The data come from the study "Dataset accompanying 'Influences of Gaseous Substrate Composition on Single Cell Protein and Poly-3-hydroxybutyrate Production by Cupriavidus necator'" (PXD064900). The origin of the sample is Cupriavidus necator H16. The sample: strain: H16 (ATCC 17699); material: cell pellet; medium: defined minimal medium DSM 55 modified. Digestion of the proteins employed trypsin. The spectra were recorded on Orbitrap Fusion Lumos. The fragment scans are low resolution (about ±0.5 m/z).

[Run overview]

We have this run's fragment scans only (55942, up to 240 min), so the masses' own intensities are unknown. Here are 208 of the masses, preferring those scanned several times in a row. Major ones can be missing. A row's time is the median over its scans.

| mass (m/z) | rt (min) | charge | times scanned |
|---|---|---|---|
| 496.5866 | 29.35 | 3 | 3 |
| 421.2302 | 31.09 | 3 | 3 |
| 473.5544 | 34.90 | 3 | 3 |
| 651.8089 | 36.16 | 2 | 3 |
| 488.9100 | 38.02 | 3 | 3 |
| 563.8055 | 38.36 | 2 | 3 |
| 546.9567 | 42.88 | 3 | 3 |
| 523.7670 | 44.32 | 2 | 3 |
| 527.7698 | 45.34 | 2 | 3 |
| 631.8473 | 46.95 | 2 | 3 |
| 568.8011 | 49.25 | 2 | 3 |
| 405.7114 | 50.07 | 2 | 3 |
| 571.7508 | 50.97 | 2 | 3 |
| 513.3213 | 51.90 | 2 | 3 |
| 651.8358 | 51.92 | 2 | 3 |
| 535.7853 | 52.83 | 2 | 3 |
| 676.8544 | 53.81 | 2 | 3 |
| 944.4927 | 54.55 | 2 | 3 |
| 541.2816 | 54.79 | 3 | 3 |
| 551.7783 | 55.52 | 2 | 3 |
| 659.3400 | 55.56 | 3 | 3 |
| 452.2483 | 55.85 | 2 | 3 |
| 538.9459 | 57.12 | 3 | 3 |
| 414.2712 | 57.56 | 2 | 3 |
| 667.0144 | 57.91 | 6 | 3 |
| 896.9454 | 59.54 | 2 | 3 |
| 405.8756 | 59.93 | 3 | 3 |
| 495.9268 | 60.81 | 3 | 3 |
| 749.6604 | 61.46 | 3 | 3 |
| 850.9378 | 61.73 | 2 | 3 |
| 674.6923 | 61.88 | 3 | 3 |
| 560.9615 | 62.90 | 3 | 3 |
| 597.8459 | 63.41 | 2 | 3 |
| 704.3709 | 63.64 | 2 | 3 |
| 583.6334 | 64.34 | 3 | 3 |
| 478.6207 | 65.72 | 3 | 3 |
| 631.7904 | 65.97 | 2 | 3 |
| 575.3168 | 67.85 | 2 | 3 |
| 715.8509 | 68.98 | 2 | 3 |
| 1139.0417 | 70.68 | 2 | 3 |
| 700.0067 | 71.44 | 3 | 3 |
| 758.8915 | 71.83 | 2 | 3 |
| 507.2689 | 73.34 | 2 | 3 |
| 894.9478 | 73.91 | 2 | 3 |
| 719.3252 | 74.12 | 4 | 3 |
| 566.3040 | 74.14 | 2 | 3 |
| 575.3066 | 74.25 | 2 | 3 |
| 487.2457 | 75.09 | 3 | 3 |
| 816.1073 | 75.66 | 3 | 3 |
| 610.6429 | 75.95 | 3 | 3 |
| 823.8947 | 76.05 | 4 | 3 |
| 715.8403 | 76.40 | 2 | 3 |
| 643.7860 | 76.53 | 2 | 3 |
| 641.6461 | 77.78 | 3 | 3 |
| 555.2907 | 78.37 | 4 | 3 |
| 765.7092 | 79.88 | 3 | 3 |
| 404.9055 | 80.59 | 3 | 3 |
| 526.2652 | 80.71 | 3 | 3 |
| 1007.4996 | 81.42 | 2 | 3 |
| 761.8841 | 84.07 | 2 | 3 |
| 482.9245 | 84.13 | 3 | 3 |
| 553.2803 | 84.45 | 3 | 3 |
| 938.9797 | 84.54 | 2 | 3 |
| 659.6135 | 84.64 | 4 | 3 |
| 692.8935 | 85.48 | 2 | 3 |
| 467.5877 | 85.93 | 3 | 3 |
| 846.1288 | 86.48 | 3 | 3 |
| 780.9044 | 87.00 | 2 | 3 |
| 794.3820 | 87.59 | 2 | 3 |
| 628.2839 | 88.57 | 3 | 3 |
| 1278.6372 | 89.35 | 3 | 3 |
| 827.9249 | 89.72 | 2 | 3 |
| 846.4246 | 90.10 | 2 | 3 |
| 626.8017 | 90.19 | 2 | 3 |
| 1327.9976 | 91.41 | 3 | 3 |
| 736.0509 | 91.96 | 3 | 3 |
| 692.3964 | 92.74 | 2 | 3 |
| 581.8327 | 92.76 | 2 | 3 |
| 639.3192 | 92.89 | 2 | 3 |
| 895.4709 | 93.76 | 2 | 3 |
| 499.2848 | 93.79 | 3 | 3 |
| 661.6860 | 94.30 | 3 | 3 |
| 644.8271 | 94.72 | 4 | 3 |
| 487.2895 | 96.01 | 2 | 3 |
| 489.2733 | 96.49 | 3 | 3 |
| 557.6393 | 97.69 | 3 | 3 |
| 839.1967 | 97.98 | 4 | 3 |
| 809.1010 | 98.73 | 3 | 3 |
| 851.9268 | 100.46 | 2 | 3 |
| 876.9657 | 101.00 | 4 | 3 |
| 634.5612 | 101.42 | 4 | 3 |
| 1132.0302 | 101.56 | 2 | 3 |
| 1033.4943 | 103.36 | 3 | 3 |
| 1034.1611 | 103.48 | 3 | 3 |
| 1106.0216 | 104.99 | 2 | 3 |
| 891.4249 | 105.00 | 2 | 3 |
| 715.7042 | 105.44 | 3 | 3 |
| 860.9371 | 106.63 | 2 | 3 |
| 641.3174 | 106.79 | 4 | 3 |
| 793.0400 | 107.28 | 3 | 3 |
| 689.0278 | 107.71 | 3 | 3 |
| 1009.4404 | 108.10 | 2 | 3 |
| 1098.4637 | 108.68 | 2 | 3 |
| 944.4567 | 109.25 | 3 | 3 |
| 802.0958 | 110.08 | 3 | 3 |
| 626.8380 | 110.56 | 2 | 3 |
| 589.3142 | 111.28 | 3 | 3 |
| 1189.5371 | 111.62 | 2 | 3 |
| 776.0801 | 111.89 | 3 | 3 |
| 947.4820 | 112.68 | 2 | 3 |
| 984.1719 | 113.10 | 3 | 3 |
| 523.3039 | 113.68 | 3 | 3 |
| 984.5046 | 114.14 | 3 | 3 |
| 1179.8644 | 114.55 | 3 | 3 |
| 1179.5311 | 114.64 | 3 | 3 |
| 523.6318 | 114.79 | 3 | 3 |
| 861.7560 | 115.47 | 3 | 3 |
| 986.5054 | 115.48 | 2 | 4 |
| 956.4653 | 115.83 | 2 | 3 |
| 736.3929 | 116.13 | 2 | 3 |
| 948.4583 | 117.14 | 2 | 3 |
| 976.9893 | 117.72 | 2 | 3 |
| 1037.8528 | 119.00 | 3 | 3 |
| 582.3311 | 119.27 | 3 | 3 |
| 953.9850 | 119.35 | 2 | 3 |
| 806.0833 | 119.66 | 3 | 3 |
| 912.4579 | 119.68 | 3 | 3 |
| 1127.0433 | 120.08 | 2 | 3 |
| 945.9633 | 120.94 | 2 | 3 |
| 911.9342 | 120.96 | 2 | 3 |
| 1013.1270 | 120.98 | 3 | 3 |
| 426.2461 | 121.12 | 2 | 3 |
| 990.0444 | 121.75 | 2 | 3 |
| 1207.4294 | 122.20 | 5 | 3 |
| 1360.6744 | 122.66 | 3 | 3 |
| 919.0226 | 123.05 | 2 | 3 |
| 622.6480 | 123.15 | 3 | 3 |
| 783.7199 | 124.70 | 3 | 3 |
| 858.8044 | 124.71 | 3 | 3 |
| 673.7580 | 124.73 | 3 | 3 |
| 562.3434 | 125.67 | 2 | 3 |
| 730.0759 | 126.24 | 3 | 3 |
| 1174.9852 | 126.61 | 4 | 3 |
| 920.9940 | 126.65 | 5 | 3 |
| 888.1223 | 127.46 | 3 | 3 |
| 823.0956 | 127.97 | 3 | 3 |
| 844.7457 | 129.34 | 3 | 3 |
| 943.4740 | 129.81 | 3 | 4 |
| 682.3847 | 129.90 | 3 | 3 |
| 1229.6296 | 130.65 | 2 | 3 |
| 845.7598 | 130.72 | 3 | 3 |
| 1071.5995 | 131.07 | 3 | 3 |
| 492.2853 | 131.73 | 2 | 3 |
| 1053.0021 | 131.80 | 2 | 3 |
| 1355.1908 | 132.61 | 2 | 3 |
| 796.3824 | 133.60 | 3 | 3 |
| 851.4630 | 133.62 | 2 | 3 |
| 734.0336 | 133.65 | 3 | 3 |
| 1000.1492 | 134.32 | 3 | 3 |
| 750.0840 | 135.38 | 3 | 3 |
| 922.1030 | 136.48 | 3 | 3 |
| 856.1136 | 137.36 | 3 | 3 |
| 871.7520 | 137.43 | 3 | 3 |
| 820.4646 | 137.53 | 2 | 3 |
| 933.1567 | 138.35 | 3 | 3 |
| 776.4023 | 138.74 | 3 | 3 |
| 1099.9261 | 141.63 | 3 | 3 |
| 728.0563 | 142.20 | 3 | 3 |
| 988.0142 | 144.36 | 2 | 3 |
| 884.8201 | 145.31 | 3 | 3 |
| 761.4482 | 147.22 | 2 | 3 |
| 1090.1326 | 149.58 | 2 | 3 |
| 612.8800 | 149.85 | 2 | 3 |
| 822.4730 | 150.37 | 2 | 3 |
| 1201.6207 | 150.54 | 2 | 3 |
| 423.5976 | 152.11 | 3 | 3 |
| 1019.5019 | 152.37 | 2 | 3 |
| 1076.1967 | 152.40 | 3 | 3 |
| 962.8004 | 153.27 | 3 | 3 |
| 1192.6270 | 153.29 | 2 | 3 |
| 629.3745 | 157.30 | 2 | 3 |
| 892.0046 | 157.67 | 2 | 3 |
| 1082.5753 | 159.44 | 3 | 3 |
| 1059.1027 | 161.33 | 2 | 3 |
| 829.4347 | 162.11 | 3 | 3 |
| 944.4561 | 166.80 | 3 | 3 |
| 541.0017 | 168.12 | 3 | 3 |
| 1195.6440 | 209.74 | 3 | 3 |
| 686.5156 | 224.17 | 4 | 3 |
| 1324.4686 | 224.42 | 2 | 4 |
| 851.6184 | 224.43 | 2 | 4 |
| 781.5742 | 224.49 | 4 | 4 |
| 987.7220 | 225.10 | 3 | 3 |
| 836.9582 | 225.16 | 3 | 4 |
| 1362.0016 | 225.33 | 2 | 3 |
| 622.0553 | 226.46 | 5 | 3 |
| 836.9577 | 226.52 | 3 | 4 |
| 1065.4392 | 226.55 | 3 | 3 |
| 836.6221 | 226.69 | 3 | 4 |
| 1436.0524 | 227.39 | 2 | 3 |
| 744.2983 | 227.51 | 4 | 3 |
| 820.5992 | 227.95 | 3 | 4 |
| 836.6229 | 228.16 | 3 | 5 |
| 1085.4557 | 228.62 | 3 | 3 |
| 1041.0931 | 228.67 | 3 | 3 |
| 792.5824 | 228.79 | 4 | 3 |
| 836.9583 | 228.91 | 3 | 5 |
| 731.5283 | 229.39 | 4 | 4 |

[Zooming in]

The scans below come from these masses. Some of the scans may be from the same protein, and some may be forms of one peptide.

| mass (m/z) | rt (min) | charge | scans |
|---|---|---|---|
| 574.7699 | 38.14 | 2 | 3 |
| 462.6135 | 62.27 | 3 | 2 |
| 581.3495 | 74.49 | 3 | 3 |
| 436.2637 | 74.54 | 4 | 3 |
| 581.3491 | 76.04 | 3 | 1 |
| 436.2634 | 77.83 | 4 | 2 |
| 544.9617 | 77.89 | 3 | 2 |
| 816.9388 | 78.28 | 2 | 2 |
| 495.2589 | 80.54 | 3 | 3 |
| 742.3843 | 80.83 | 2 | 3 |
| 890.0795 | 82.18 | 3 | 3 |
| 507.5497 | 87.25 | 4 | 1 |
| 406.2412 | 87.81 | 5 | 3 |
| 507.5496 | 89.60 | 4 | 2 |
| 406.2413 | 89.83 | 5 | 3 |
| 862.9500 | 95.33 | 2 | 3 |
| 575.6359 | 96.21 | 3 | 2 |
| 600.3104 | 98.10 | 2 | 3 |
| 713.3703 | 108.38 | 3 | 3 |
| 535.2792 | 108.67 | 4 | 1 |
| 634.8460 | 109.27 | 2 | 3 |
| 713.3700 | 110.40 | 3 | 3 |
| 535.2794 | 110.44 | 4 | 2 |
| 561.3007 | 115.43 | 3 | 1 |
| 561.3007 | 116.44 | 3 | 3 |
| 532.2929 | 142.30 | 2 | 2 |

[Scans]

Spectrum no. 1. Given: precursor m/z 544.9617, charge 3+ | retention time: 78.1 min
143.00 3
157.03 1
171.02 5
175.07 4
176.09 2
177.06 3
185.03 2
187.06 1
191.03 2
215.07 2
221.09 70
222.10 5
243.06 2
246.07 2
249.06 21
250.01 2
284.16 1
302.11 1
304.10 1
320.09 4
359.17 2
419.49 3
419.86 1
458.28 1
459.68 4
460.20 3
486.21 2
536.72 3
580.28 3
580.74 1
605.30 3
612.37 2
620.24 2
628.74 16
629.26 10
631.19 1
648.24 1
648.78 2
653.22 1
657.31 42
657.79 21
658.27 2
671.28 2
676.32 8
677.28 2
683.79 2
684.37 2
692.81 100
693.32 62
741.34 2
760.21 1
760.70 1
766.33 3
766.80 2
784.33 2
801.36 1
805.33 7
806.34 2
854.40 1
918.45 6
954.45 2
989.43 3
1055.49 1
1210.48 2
Interpreted peaks: 175.07 [y1]; 460.20 [y3]; 486.21 [y8²⁺]; 536.72 [y9²⁺]; 580.28 [y10²⁺]; 628.74 [y11²⁺]; 657.31 [y12²⁺]; 692.81 [y13²⁺]; 766.33 [y14²⁺]; 249.06 [b2]; 320.09 [b3]; 671.28 [y5-NH3]; 784.33 [y6-NH3]; 221.09 [a2]
Interpretation: TFAGPSTGIIVERER
ID confidence: very strong

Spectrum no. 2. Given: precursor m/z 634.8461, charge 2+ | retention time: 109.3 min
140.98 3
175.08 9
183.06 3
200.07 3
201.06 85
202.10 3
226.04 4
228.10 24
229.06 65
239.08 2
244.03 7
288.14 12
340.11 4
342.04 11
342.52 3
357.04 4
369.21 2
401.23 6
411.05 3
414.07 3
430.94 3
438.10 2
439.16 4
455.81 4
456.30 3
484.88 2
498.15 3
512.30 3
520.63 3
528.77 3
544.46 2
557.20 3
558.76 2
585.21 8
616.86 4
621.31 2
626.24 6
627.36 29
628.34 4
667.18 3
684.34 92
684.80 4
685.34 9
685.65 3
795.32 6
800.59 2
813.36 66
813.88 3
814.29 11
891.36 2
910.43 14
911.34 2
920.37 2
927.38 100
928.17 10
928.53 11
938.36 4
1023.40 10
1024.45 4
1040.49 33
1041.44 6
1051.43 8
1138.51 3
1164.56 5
Interpreted peaks: 175.08 [y1]; 288.14 [y2]; 401.23 [y3]; 627.36 [y5]; 684.34 [y6]; 813.36 [y7]; 927.38 [y8]; 1040.49 [y9]; 229.06 [b2]; 342.04 [b3]; 456.30 [b4]; 585.21 [b5]; 512.30 [y4-H2O]; 795.32 [y7-H2O]; 910.43 [y8-NH3]; 1023.40 [y9-NH3]; 438.10 [b4-H2O]; 439.16 [b4-NH3]; 201.06 [a2]; 557.20 [a5]; 628.34 [y5 M+1]; 911.34 [y8-NH3 M+1]; 1024.45 [y9-NH3 M+1]; 1041.44 [y9 M+1]
Interpretation: DILNEGPEILR
ID confidence: very strong

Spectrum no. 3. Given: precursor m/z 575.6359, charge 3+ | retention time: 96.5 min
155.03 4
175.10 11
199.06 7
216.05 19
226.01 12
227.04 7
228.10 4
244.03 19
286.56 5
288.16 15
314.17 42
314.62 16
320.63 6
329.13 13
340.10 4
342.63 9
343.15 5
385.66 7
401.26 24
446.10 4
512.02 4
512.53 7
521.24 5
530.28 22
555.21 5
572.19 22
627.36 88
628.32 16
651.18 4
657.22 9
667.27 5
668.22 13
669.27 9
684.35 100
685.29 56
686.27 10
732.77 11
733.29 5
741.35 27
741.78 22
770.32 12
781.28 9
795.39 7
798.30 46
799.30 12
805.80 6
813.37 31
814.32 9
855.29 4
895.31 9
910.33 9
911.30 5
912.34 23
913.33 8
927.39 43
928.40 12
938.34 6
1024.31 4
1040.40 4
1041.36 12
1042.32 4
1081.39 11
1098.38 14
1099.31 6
Relative to scan 2, this peptide measures about 456.21 Da heavier. The peaks in common include scan 2's y1, y2, y3, y5, y6, y7, y8 and y9. Shifted by that mass: scan 2's b3 to 798.30 (b7 here), b4 to 912.34 (b8 here), b5 to 1041.36 (b9 here).
Interpreted peaks: 175.10 [y1]; 288.16 [y2]; 401.26 [y3]; 530.28 [y4]; 627.36 [y5]; 314.17 [y5²⁺]; 684.35 [y6]; 342.63 [y6²⁺]; 813.37 [y7]; 927.39 [y8]; 1040.40 [y9]; 741.35 [y13²⁺]; 805.80 [y14²⁺]; 244.03 [b2]; 572.19 [b5]; 286.56 [b5²⁺]; 798.30 [b7]; 912.34 [b8]; 1041.36 [b9]; 1098.38 [b10]; 795.39 [y7-H2O]; 226.01 [b2-H2O]; 555.21 [b5-NH3]; 668.22 [b6-NH3]; 1081.39 [b10-NH3]; 216.05 [a2]; 628.32 [y5 M+1]; 799.30 [b7 M+1]; 814.32 [y7 M+1]; 913.33 [b8 M+1]; 928.40 [y8 M+1]; 1042.32 [b9 M+1]; 1099.31 [b10 M+1]
Interpretation: NEGRDILNEGPEILR
ID confidence: very strong

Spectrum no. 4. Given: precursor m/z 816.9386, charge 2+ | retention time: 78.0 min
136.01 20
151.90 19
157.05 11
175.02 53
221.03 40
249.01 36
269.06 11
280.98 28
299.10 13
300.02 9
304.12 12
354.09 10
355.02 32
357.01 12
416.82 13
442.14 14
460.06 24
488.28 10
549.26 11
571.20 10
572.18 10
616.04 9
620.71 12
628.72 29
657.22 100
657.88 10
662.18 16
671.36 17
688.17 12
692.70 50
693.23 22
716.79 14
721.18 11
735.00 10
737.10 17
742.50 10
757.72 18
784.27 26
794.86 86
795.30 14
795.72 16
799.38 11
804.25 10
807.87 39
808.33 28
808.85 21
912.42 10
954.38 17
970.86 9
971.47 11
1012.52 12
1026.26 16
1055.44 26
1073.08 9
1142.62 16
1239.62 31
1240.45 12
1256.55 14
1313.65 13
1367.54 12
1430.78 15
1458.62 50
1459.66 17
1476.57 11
The same neutral mass as scan 1, at another charge and at about the same time. Shared peaks include scan 1's b2, y1, y3, y11²⁺, y12²⁺ and y13²⁺.
Interpreted peaks: 175.02 [y1]; 304.12 [y2]; 460.06 [y3]; 688.17 [y5]; 971.47 [y8]; 1256.55 [y11]; 628.72 [y11²⁺]; 1313.65 [y12]; 657.22 [y12²⁺]; 692.70 [y13²⁺]; 249.01 [b2]; 662.18 [b7]; 1458.62 [b14]; 157.05 [y1-H2O]; 442.14 [y3-H2O]; 784.27 [y6-NH3]; 954.38 [y8-NH3]; 1055.44 [y9-NH3]; 1239.62 [y11-NH3]; 1367.54 [y13-NH3]; 221.03 [a2]; 571.20 [y4-H2O or y10-H2O²⁺]; 807.87 [precursor-H2O²⁺]; 1240.45 [y11-NH3 M+1]; 1459.66 [b14 M+1]
Interpretation: TFAGPSTGIIVERER
ID confidence: very strong

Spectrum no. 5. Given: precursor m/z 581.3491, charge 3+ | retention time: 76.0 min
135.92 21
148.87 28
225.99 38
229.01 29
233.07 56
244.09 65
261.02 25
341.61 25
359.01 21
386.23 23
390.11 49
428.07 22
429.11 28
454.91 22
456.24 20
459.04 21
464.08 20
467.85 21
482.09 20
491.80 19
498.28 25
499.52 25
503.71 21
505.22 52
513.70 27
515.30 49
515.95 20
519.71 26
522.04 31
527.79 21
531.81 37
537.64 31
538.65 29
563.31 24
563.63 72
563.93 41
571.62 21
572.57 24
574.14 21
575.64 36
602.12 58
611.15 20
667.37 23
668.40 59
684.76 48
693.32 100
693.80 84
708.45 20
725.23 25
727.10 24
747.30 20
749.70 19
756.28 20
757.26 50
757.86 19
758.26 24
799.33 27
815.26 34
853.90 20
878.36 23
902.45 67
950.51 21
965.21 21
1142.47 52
Interpreted peaks: 244.09 [y2]; 574.14 [y5]; 513.70 [y10²⁺]; 693.32 [y13²⁺]; 757.26 [y14²⁺]; 229.01 [b2]; 464.08 [b8²⁺]; 225.99 [y2-H2O]; 815.26 [y15²⁺ or y8]; 575.64 [precursor-H2O³⁺]
Interpretation: LDKFGRPLLGATTKPK
ID confidence: strong

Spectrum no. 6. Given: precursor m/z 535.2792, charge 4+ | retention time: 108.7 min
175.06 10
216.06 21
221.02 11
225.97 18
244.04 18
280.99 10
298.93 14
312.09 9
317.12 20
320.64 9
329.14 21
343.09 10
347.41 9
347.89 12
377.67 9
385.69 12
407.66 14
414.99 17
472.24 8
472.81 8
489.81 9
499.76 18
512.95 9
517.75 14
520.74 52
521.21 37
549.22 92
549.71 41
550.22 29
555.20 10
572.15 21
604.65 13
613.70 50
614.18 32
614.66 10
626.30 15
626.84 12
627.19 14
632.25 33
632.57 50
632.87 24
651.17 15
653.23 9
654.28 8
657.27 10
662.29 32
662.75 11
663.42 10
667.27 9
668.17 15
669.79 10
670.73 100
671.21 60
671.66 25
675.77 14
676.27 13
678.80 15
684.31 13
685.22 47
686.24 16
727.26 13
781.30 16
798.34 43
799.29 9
Relative to scan 3, this peptide measures about 413.20 Da heavier. The peaks in common include that scan's b2, b5, b7 and y1. Shifted by that mass, divided by the ion's charge: that scan's y5²⁺ to 520.74 (y9²⁺ here), y6²⁺ to 549.22 (y10²⁺ here).
Interpreted peaks: 175.06 [y1]; 317.12 [y3]; 520.74 [y9²⁺]; 549.22 [y10²⁺]; 613.70 [y11²⁺]; 670.73 [y12²⁺]; 727.26 [y13²⁺]; 632.57 [y17³⁺]; 244.04 [b2]; 572.15 [b5]; 685.22 [b6]; 343.09 [b6²⁺]; 798.34 [b7]; 662.75 [b12²⁺]; 684.31 [y6-NH3]; 225.97 [b2-H2O]; 667.27 [b6-H2O]; 781.30 [b7-NH3]; 216.06 [a2]; 657.27 [a6]; 686.24 [b6 M+1]; 799.29 [b7 M+1]
Interpretation: NEGRDILNEGPEILRDAAR
ID confidence: very strong

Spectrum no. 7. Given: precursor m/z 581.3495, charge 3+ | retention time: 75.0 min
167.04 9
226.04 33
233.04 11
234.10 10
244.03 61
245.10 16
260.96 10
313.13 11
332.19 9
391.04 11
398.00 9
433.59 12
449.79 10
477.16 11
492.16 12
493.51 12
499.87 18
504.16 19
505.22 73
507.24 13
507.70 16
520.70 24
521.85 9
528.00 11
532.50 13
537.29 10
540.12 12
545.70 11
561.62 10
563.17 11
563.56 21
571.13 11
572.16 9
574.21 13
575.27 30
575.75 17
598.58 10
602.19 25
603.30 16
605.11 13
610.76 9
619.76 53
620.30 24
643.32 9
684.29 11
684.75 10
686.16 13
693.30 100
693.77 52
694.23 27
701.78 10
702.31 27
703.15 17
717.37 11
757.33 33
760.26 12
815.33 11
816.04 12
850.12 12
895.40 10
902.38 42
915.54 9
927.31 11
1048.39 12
Same precursor as scan 5. Recurring here: scan 5's y2, y5, y13²⁺ and y14²⁺.
Interpreted peaks: 244.03 [y2]; 574.21 [y5]; 702.31 [y7]; 815.33 [y8]; 619.76 [y12²⁺]; 693.30 [y13²⁺]; 757.33 [y14²⁺]; 505.22 [y14³⁺]; 504.16 [b4]; 717.37 [b6]; 927.31 [b8]; 520.70 [b9²⁺]; 686.16 [b13²⁺]; 226.04 [y2-H2O]; 684.29 [y7-H2O or y13-H2O²⁺]
Interpretation: LDKFGRPLLGATTKPK
ID confidence: very strong

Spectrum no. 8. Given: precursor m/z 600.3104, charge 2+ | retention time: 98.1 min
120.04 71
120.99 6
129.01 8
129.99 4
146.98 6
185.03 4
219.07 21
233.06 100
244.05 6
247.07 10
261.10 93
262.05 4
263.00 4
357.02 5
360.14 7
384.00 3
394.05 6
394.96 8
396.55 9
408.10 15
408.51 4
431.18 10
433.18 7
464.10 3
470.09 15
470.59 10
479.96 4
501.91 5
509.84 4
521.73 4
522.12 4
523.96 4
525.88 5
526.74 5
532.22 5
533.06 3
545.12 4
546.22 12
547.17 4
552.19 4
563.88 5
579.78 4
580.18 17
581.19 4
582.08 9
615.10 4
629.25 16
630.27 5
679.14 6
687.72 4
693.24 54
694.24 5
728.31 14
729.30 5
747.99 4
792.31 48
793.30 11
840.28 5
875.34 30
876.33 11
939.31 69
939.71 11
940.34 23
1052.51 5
Interpreted peaks: 146.98 [y1]; 360.14 [y3]; 431.18 [y4]; 546.22 [y5]; 693.24 [y6]; 792.31 [y7]; 396.55 [y7²⁺]; 939.31 [y8]; 470.09 [y8²⁺]; 1052.51 [y9]; 408.10 [b3]; 840.28 [b7]; 129.01 [y1-H2O]; 233.06 [a2]; 261.10 [y2 or b2]; 547.17 [y5 M+1]; 694.24 [y6 M+1]; 793.30 [y7 M+1]
Interpretation: FLFVM[+15.9949]DAVNK
ID confidence: very strong

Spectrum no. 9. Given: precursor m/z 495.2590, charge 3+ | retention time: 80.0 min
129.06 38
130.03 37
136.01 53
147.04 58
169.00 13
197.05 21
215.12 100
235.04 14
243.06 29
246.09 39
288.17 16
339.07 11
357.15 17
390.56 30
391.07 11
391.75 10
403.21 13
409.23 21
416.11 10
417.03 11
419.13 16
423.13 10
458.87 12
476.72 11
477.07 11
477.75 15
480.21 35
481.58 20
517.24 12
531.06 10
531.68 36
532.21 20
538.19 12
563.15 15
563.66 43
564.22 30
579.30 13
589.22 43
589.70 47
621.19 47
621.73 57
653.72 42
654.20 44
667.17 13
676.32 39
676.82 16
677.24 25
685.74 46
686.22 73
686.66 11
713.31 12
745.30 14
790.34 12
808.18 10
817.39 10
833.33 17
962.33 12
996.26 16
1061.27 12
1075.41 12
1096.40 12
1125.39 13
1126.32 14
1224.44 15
Interpreted peaks: 147.04 [y1]; 246.09 [y2]; 409.23 [y3]; 480.21 [y4]; 579.30 [y5]; 676.32 [y6]; 339.07 [y6²⁺]; 563.66 [y9²⁺]; 621.73 [y10²⁺]; 686.22 [y11²⁺]; 243.06 [b2]; 808.18 [b6]; 1075.41 [b9]; 538.19 [b9²⁺]; 129.06 [y1-H2O]; 676.82 [y11-H2O²⁺]; 790.34 [b6-H2O]; 215.12 [a2]; 136.01 [immonium Y]
Interpretation: LEDM[+15.9949]RFPVAYVK
ID confidence: very strong

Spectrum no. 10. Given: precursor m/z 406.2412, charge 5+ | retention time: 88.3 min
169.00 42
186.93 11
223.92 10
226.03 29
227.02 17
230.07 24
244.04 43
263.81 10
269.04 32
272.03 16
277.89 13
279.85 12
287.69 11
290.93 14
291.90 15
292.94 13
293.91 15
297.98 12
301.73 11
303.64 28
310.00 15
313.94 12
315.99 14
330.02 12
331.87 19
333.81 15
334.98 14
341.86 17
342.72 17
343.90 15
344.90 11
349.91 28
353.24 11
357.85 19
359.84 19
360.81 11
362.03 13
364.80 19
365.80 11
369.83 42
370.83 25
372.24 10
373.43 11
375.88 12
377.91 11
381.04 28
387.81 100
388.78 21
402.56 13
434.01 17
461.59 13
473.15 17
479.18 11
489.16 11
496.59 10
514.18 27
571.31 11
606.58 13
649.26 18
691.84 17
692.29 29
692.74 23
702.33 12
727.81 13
Interpreted peaks: 244.04 [y2]; 372.24 [y3]; 473.15 [y4]; 702.33 [y7]; 514.18 [b4]; 691.84 [b12²⁺]; 269.04 [b2-NH3]
Interpretation: ERLDKFGRPLLGATTKPK
ID confidence: very strong

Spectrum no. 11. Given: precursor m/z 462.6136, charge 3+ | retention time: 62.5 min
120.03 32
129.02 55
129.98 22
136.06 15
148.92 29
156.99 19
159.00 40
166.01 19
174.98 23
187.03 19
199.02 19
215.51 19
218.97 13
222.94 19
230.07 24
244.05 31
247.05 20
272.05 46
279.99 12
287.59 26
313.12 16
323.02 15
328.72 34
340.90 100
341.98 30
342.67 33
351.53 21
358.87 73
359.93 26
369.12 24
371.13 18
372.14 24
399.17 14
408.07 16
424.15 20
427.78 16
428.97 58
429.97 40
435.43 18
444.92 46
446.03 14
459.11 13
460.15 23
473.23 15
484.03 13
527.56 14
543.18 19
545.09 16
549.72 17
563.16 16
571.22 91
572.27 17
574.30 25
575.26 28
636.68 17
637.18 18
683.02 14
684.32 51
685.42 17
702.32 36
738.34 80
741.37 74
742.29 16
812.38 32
Relative to scan 7, this peptide measures about 356.21 Da lighter. The peaks in common include scan 7's y2, y5 and y7. Shifted by that mass: that scan's b8 to 571.22 (b5 here).
Interpreted peaks: 244.05 [y2]; 372.14 [y3]; 473.23 [y4]; 574.30 [y5]; 287.59 [y5²⁺]; 323.02 [y6²⁺]; 702.32 [y7]; 351.53 [y7²⁺]; 571.22 [b5]; 684.32 [b6]; 741.37 [b7]; 371.13 [b7²⁺]; 812.38 [b8]; 129.02 [y1-H2O]; 187.03 [b2-H2O]; 342.67 [b6²⁺ or y10³⁺]; 120.03 [immonium F]; 572.27 [b5 M+1]; 685.42 [b6 M+1]; 742.29 [b7 M+1]
Interpretation: FGRPLLGATTKPK
ID confidence: very strong

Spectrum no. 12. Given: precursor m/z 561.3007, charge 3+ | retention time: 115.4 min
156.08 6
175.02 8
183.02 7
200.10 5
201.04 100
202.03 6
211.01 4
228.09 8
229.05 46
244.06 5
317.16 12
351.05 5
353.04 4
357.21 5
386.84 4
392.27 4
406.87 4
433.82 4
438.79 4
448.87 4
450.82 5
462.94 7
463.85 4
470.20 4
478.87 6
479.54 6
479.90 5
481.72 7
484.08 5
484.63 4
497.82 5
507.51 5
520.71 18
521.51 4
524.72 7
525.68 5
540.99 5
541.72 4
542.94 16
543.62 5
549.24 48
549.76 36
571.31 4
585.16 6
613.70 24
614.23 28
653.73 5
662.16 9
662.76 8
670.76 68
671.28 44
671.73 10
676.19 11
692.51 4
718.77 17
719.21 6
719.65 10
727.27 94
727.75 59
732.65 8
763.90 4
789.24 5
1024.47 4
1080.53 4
Relative to scan 2, the neutral mass is about 413.20 Da heavier. Shared peaks include that scan's b2, b5 and y1.
Interpreted peaks: 175.02 [y1]; 317.16 [y3]; 520.71 [y9²⁺]; 549.24 [y10²⁺]; 613.70 [y11²⁺]; 670.76 [y12²⁺]; 727.27 [y13²⁺]; 229.05 [b2]; 585.16 [b5]; 228.09 [y2-H2O]; 211.01 [b2-H2O]; 201.04 [a2]; 662.16 [y12-H2O²⁺ or y12-NH3²⁺]
Interpretation: DILNEGPEILRDAAR
ID confidence: very strong

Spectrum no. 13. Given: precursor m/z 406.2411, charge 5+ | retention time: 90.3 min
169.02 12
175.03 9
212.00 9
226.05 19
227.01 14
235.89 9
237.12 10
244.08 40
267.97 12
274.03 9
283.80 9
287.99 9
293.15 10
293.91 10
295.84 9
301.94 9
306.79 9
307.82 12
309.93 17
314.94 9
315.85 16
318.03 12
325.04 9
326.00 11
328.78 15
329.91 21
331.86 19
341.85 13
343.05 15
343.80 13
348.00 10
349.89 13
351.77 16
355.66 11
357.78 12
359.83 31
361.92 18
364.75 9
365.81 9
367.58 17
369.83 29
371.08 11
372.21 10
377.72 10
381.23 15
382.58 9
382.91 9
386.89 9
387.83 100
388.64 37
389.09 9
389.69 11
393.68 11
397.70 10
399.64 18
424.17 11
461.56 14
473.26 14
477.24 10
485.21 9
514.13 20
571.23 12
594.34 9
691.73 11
Same precursor as scan 10, but 2 min later. The peaks in common include that scan's b4, y2 and y4.
Interpreted peaks: 244.08 [y2]; 473.26 [y4]; 514.13 [b4]
Interpretation: ERLDKFGRPLLGATTKPK
ID confidence: very strong

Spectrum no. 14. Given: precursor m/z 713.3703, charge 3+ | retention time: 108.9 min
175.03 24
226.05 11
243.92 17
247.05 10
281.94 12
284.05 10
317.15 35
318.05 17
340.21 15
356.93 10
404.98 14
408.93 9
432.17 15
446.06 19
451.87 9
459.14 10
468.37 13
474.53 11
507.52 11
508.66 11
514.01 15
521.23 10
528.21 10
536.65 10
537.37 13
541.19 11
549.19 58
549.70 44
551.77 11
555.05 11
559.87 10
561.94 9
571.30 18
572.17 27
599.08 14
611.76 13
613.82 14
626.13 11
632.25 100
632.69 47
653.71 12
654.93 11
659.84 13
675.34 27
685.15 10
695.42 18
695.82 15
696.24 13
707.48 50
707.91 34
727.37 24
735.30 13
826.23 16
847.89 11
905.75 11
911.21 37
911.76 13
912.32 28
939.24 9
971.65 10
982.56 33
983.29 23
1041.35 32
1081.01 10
The same neutral mass as scan 6, at another charge and at about the same time. The peaks in common include that scan's b5, b6, y1, y3, y10²⁺, y11²⁺, y13²⁺ and y17³⁺.
Interpreted peaks: 175.03 [y1]; 317.15 [y3]; 432.17 [y4]; 549.19 [y10²⁺]; 613.82 [y11²⁺]; 727.37 [y13²⁺]; 632.69 [y17³⁺]; 243.92 [b2]; 572.17 [b5]; 685.15 [b6]; 1041.35 [b9]; 911.21 [b16²⁺]; 982.56 [b18²⁺]; 226.05 [b2-H2O]; 284.05 [b3-NH3]; 653.71 [b12-H2O²⁺]; 521.23 [b9²⁺ or y9²⁺]; 707.48 [precursor-H2O³⁺]
Interpretation: NEGRDILNEGPEILRDAAR
ID confidence: very strong

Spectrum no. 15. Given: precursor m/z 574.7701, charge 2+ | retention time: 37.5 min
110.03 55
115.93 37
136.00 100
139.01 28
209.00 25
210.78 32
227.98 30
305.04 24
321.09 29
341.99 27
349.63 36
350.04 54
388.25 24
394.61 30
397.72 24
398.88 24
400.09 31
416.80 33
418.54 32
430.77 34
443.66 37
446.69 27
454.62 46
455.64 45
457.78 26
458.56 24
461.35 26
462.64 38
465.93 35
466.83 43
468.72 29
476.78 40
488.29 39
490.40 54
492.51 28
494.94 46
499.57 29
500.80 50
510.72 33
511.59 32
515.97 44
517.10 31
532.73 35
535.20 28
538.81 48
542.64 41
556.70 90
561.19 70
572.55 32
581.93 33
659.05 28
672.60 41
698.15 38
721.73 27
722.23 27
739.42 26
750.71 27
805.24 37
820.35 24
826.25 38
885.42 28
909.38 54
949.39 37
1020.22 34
Interpreted peaks: 490.40 [y4]; 561.19 [y5]; 698.15 [y6]; 349.63 [y6²⁺]; 400.09 [y7²⁺]; 350.04 [b3]; 659.05 [b6]; 110.03 [immonium H]; 136.00 [immonium Y]
Interpretation: DAYTHADLSR
ID confidence: very strong

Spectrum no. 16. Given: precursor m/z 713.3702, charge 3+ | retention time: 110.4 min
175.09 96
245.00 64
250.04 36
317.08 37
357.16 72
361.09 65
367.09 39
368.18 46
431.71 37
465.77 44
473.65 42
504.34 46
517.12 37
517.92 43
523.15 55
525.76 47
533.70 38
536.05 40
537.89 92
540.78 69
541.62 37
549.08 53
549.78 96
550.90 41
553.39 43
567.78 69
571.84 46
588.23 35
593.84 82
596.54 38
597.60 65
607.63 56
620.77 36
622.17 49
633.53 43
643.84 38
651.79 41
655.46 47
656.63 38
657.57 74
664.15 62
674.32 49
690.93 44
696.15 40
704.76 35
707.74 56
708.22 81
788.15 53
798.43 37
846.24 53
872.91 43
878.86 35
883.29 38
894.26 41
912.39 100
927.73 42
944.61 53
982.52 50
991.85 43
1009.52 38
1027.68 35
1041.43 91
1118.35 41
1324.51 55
The same precursor as scan 14, but 2 min later. The peaks in common include that scan's b9, b18²⁺, y1 and y3.
Interpreted peaks: 175.09 [y1]; 317.08 [y3]; 588.23 [y5]; 523.15 [y14³⁺]; 798.43 [b7]; 912.39 [b8]; 1041.43 [b9]; 1324.51 [b12]; 982.52 [b18²⁺]; 549.78 [b10²⁺ or y10²⁺]
Interpretation: NEGRDILNEGPEILRDAAR
ID confidence: very strong

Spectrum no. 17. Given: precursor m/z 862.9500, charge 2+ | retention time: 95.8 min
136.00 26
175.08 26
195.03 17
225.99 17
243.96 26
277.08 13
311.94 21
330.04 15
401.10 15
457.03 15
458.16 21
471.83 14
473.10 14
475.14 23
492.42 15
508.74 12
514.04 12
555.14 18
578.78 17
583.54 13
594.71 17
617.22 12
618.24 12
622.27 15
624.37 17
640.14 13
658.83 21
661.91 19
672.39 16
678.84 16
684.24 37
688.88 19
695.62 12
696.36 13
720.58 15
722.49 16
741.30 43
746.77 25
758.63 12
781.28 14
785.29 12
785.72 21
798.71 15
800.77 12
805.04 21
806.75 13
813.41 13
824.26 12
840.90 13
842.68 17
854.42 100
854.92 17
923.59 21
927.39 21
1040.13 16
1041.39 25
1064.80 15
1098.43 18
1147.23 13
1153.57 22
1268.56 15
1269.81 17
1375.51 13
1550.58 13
Same neutral mass as scan 3, at another charge. Recurring here: scan 3's b9, b10, y1, y3, y6, y7, y8 and y13²⁺.
Interpreted peaks: 175.08 [y1]; 401.10 [y3]; 684.24 [y6]; 813.41 [y7]; 927.39 [y8]; 1153.57 [y10]; 1268.56 [y11]; 741.30 [y13²⁺]; 243.96 [b2]; 457.03 [b4]; 1041.39 [b9]; 1098.43 [b10]; 1550.58 [b14]; 225.99 [b2-H2O]; 555.14 [b5-NH3]; 781.28 [b7-NH3]
Interpretation: NEGRDILNEGPEILR
ID confidence: very strong

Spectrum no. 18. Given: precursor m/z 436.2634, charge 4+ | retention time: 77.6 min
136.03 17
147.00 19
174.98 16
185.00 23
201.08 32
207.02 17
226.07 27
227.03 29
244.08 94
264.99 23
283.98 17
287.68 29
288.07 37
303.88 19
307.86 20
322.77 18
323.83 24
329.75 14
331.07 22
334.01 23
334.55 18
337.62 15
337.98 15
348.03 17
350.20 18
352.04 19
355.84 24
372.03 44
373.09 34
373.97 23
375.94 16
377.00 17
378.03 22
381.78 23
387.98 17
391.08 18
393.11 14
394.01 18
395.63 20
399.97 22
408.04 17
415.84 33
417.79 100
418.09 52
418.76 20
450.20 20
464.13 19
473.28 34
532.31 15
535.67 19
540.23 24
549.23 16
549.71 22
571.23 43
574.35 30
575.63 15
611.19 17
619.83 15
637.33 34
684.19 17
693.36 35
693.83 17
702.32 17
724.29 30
Same neutral mass as scan 5, at another charge, but 2 min later. Recurring here: that scan's y2, y5 and y13²⁺.
Interpreted peaks: 147.00 [y1]; 244.08 [y2]; 372.03 [y3]; 473.28 [y4]; 574.35 [y5]; 702.32 [y7]; 619.83 [y12²⁺]; 693.36 [y13²⁺]; 549.23 [b10²⁺]; 201.08 [a2]
Interpretation: LDKFGRPLLGATTKPK
ID confidence: very strong

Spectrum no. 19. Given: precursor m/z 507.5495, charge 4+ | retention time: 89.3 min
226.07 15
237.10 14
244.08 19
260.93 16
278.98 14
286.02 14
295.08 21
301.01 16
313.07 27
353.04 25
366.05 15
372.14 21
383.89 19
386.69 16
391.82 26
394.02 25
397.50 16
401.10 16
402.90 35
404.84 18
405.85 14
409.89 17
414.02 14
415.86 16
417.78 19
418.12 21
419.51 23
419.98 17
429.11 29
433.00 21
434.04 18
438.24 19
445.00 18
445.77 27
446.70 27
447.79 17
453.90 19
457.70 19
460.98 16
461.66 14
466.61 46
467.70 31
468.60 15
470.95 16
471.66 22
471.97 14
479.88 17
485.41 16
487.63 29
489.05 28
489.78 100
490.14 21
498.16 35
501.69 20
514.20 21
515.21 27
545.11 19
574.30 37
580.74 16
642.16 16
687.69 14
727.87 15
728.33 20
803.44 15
Same neutral mass as scan 10, in a different charge state. The peaks in common include that scan's b4, y2 and y3.
Interpreted peaks: 244.08 [y2]; 372.14 [y3]; 574.30 [y5]; 286.02 [b2]; 514.20 [b4]; 642.16 [b5]
Interpretation: ERLDKFGRPLLGATTKPK
ID confidence: very strong

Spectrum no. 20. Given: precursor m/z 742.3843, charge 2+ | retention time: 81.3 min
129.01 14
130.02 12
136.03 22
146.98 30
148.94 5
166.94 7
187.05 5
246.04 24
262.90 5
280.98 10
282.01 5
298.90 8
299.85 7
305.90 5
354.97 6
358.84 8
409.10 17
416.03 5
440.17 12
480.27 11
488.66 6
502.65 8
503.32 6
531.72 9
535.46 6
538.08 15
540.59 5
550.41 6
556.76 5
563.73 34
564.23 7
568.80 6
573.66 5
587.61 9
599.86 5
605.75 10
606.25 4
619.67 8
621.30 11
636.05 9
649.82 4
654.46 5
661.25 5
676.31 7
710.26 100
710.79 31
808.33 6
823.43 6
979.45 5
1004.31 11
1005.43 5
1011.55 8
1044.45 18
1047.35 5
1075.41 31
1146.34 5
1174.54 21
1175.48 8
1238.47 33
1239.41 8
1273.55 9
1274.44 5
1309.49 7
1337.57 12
The same neutral mass as scan 9, at another charge. Recurring here: scan 9's b9²⁺, y1, y2, y3, y4, y6, y9²⁺ and y10²⁺.
Interpreted peaks: 146.98 [y1]; 246.04 [y2]; 409.10 [y3]; 480.27 [y4]; 676.31 [y6]; 823.43 [y7]; 979.45 [y8]; 563.73 [y9²⁺]; 621.30 [y10²⁺]; 661.25 [b5]; 808.33 [b6]; 1004.31 [b8]; 502.65 [b8²⁺]; 1075.41 [b9]; 538.08 [b9²⁺]; 1238.47 [b10]; 619.67 [b10²⁺]; 1337.57 [b11]; 129.01 [y1-H2O]; 1047.35 [a9]; 1309.49 [a11]; 136.03 [immonium Y]; 1005.43 [b8 M+1]; 1239.41 [b10 M+1]
Interpretation: LEDM[+15.9949]RFPVAYVK
ID confidence: very strong

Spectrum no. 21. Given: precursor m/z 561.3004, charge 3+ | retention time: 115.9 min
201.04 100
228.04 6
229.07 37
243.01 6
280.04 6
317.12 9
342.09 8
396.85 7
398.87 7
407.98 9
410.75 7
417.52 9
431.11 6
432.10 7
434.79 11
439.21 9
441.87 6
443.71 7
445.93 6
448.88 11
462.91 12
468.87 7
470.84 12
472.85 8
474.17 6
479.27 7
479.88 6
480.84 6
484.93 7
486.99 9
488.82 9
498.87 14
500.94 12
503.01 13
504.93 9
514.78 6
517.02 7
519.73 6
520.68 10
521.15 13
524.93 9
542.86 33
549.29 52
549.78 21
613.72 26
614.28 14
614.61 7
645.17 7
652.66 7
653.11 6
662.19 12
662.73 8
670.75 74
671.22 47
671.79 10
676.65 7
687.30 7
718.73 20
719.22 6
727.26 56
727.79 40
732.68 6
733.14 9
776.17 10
Same precursor as scan 12. The peaks in common include scan 12's b2, y3, y9²⁺, y10²⁺, y11²⁺, y12²⁺ and y13²⁺.
Interpreted peaks: 317.12 [y3]; 432.10 [y4]; 407.98 [y7²⁺]; 521.15 [y9²⁺]; 549.29 [y10²⁺]; 613.72 [y11²⁺]; 670.75 [y12²⁺]; 727.26 [y13²⁺]; 229.07 [b2]; 434.79 [b8²⁺]; 439.21 [b4-NH3]; 201.04 [a2]
Interpretation: DILNEGPEILRDAAR
ID confidence: very strong

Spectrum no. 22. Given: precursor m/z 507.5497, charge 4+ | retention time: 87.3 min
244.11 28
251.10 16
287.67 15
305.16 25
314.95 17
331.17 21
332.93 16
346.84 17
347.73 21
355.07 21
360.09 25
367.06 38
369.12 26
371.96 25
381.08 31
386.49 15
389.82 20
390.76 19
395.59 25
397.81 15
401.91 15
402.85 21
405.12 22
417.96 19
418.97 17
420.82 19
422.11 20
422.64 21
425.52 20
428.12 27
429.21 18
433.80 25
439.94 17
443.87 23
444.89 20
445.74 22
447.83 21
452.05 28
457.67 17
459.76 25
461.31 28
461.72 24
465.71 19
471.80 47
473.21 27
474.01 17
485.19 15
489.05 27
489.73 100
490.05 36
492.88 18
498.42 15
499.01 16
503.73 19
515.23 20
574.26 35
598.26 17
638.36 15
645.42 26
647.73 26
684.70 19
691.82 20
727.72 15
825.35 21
The same neutral mass as scan 10, in a different charge state. Recurring here: scan 10's b12²⁺, y2 and y4.
Interpreted peaks: 244.11 [y2]; 473.21 [y4]; 574.26 [y5]; 367.06 [b9³⁺]; 691.82 [b12²⁺]; 381.08 [b3-H2O]
Interpretation: ERLDKFGRPLLGATTKPK
ID confidence: strong

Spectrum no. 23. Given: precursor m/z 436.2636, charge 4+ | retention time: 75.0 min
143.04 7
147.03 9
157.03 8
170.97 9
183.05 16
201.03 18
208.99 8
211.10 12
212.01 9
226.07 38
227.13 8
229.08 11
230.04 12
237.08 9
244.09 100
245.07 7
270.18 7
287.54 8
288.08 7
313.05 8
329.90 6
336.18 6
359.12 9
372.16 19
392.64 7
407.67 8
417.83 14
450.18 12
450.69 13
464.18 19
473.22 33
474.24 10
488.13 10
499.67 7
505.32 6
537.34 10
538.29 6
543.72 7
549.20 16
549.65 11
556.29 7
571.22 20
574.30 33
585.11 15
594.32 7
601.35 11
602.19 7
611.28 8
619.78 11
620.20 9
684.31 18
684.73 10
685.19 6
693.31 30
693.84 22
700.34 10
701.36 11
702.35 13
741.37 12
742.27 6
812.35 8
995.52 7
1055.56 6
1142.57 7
Same neutral mass as scan 5, at another charge. Shared peaks include that scan's b2, b8²⁺, y2, y5 and y13²⁺.
Interpreted peaks: 147.03 [y1]; 244.09 [y2]; 372.16 [y3]; 473.22 [y4]; 237.08 [y4²⁺]; 574.30 [y5]; 287.54 [y5²⁺]; 702.35 [y7]; 619.78 [y12²⁺]; 693.31 [y13²⁺]; 229.08 [b2]; 359.12 [b6²⁺]; 464.18 [b8²⁺]; 549.20 [b10²⁺]; 585.11 [b11²⁺]; 226.07 [y2-H2O]; 556.29 [y5-H2O]; 211.10 [b2-H2O]; 700.34 [b6-NH3]; 201.03 [a2]; 684.31 [y7-H2O or y13-H2O²⁺]; 741.37 [b14-NH3²⁺ or b14-H2O²⁺]; 474.24 [y4 M+1]
Interpretation: LDKFGRPLLGATTKPK
ID confidence: very strong

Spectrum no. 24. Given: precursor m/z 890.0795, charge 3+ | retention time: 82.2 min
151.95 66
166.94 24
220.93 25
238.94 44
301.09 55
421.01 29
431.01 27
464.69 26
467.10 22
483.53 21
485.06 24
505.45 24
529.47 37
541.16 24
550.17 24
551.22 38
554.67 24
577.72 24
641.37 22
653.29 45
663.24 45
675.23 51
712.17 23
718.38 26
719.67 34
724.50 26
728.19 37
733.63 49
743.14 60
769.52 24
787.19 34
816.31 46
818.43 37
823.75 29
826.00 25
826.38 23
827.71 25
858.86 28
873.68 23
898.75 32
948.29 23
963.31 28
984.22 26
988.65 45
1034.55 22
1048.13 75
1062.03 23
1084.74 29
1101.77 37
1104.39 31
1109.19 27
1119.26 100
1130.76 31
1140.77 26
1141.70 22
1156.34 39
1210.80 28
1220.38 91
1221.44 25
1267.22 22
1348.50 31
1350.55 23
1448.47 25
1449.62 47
Interpreted peaks: 485.06 [y3]; 743.14 [y5]; 1048.13 [y8]; 1119.26 [y9]; 1220.38 [y10]; 898.75 [y15²⁺]; 301.09 [b4]; 675.23 [b14²⁺]; 1448.47 [b15]; 963.31 [b20²⁺]; 467.10 [y3-H2O]; 431.01 [a6]; 1221.44 [y10 M+1]
Interpretation: ASAATGEVKGSYLNVTAGTM[+15.9949]EEM[+15.9949]YR
ID confidence: strong

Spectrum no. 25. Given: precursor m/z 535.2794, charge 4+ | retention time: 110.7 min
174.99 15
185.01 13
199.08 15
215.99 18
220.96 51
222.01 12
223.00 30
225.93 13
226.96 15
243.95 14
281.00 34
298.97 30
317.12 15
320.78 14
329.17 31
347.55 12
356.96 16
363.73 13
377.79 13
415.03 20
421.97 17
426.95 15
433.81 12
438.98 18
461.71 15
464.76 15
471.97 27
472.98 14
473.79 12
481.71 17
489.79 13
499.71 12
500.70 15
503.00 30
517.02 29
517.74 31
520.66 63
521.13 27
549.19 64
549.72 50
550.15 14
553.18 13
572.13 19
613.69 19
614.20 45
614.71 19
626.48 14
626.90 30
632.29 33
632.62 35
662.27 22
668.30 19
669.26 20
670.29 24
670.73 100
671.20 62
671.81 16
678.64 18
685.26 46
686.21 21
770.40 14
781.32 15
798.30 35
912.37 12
Same neutral mass as scan 16, at another charge and at about the same time. Shared peaks include scan 16's b7, b8, y1 and y3.
Interpreted peaks: 174.99 [y1]; 317.12 [y3]; 520.66 [y9²⁺]; 549.19 [y10²⁺]; 614.20 [y11²⁺]; 670.73 [y12²⁺]; 632.62 [y17³⁺]; 243.95 [b2]; 572.13 [b5]; 685.26 [b6]; 798.30 [b7]; 912.37 [b8]; 668.30 [b6-NH3]; 686.21 [b6 M+1]
Interpretation: NEGRDILNEGPEILRDAAR
ID confidence: very strong

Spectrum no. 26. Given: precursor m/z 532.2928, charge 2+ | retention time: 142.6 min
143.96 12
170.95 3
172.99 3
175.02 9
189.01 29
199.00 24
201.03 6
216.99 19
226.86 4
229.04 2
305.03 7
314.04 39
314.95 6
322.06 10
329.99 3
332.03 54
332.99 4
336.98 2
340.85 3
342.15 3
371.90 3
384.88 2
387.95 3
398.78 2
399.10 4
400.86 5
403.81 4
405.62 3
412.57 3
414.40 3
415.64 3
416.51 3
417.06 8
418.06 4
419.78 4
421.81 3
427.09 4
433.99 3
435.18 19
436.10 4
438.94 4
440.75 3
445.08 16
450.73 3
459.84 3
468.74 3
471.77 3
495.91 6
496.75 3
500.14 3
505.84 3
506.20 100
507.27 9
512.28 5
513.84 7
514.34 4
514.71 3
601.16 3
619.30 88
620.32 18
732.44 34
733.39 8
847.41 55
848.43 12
Interpreted peaks: 175.02 [y1]; 322.06 [y2]; 435.18 [y3]; 506.20 [y4]; 619.30 [y5]; 732.44 [y6]; 847.41 [y7]; 216.99 [b2]; 332.03 [b3]; 445.08 [b4]; 305.03 [y2-NH3]; 199.00 [b2-H2O]; 314.04 [b3-H2O]; 427.09 [b4-H2O]; 189.01 [a2]; 417.06 [a4 or y3-H2O]; 436.10 [y3 M+1]; 507.27 [y4 M+1]; 620.32 [y5 M+1]; 733.39 [y6 M+1]; 848.43 [y7 M+1]
Interpretation: DTDLLALFR
ID confidence: very strong

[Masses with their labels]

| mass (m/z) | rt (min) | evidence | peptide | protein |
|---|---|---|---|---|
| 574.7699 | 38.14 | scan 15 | DAYTHADLSR | cbbL1 |
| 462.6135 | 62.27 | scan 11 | FGRPLLGATTKPK | cbbL1 (or a close relative) |
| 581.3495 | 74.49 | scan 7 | LDKFGRPLLGATTKPK | cbbL1 (or a close relative) |
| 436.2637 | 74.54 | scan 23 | LDKFGRPLLGATTKPK | cbbL1 (or a close relative) |
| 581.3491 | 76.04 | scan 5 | LDKFGRPLLGATTKPK | cbbL1 (or a close relative) |
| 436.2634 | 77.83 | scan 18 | LDKFGRPLLGATTKPK | cbbL1 (or a close relative) |
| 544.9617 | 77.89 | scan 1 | TFAGPSTGIIVERER | cbbL1 (or a close relative) |
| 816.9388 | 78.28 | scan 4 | TFAGPSTGIIVERER | cbbL1 (or a close relative) |
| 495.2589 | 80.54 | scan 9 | LEDM[+15.9949]RFPVAYVK | cbbL1 (or a close relative) |
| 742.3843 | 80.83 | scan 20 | LEDM[+15.9949]RFPVAYVK | cbbL1 (or a close relative) |
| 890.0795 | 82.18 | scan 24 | ASAATGEVKGSYLNVTAGTM[+15.9949]EEM[+15.9949]YR | cbbL1 (or a close relative) |
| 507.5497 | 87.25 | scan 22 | ERLDKFGRPLLGATTKPK | cbbL1 (or a close relative) |
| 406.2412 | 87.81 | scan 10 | ERLDKFGRPLLGATTKPK | cbbL1 (or a close relative) |
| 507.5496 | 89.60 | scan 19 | ERLDKFGRPLLGATTKPK | cbbL1 (or a close relative) |
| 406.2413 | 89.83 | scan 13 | ERLDKFGRPLLGATTKPK | cbbL1 (or a close relative) |
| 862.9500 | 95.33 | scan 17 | NEGRDILNEGPEILR | cbbL1 (or a close relative) |
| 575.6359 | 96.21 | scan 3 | NEGRDILNEGPEILR | cbbL1 (or a close relative) |
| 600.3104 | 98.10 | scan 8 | FLFVM[+15.9949]DAVNK | cbbL1 (or a close relative) |
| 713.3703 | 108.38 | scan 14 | NEGRDILNEGPEILRDAAR | cbbL1 (or a close relative) |
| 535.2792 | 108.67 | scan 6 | NEGRDILNEGPEILRDAAR | cbbL1 (or a close relative) |
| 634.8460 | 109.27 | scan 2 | DILNEGPEILR | cbbL1 (or a close relative) |
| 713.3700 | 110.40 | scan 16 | NEGRDILNEGPEILRDAAR | cbbL1 (or a close relative) |
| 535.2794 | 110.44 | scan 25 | NEGRDILNEGPEILRDAAR | cbbL1 (or a close relative) |
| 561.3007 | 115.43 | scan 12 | DILNEGPEILRDAAR | cbbL1 (or a close relative) |
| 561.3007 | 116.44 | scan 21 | DILNEGPEILRDAAR | cbbL1 (or a close relative) |
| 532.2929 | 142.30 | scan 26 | DTDLLALFR | cbbL1 (or a close relative) |

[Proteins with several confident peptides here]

- Scans 1, 2, 3, 4, 5, 6, 7, 8, 9, 10, 11, 12, 13, 14, 15, 16, 17, 18, 19, 20, 21, 22, 23, 24, 25 and 26: 13 peptides of Ribulose bisphosphate carboxylase large chain, chromosomal (cbbL1, Q0K1E0). These scans cover residues 36-44, 138-180, 221-255, 353-362 and 434-452 of its 486 residues. 12 of the peptides could also come from a close relative.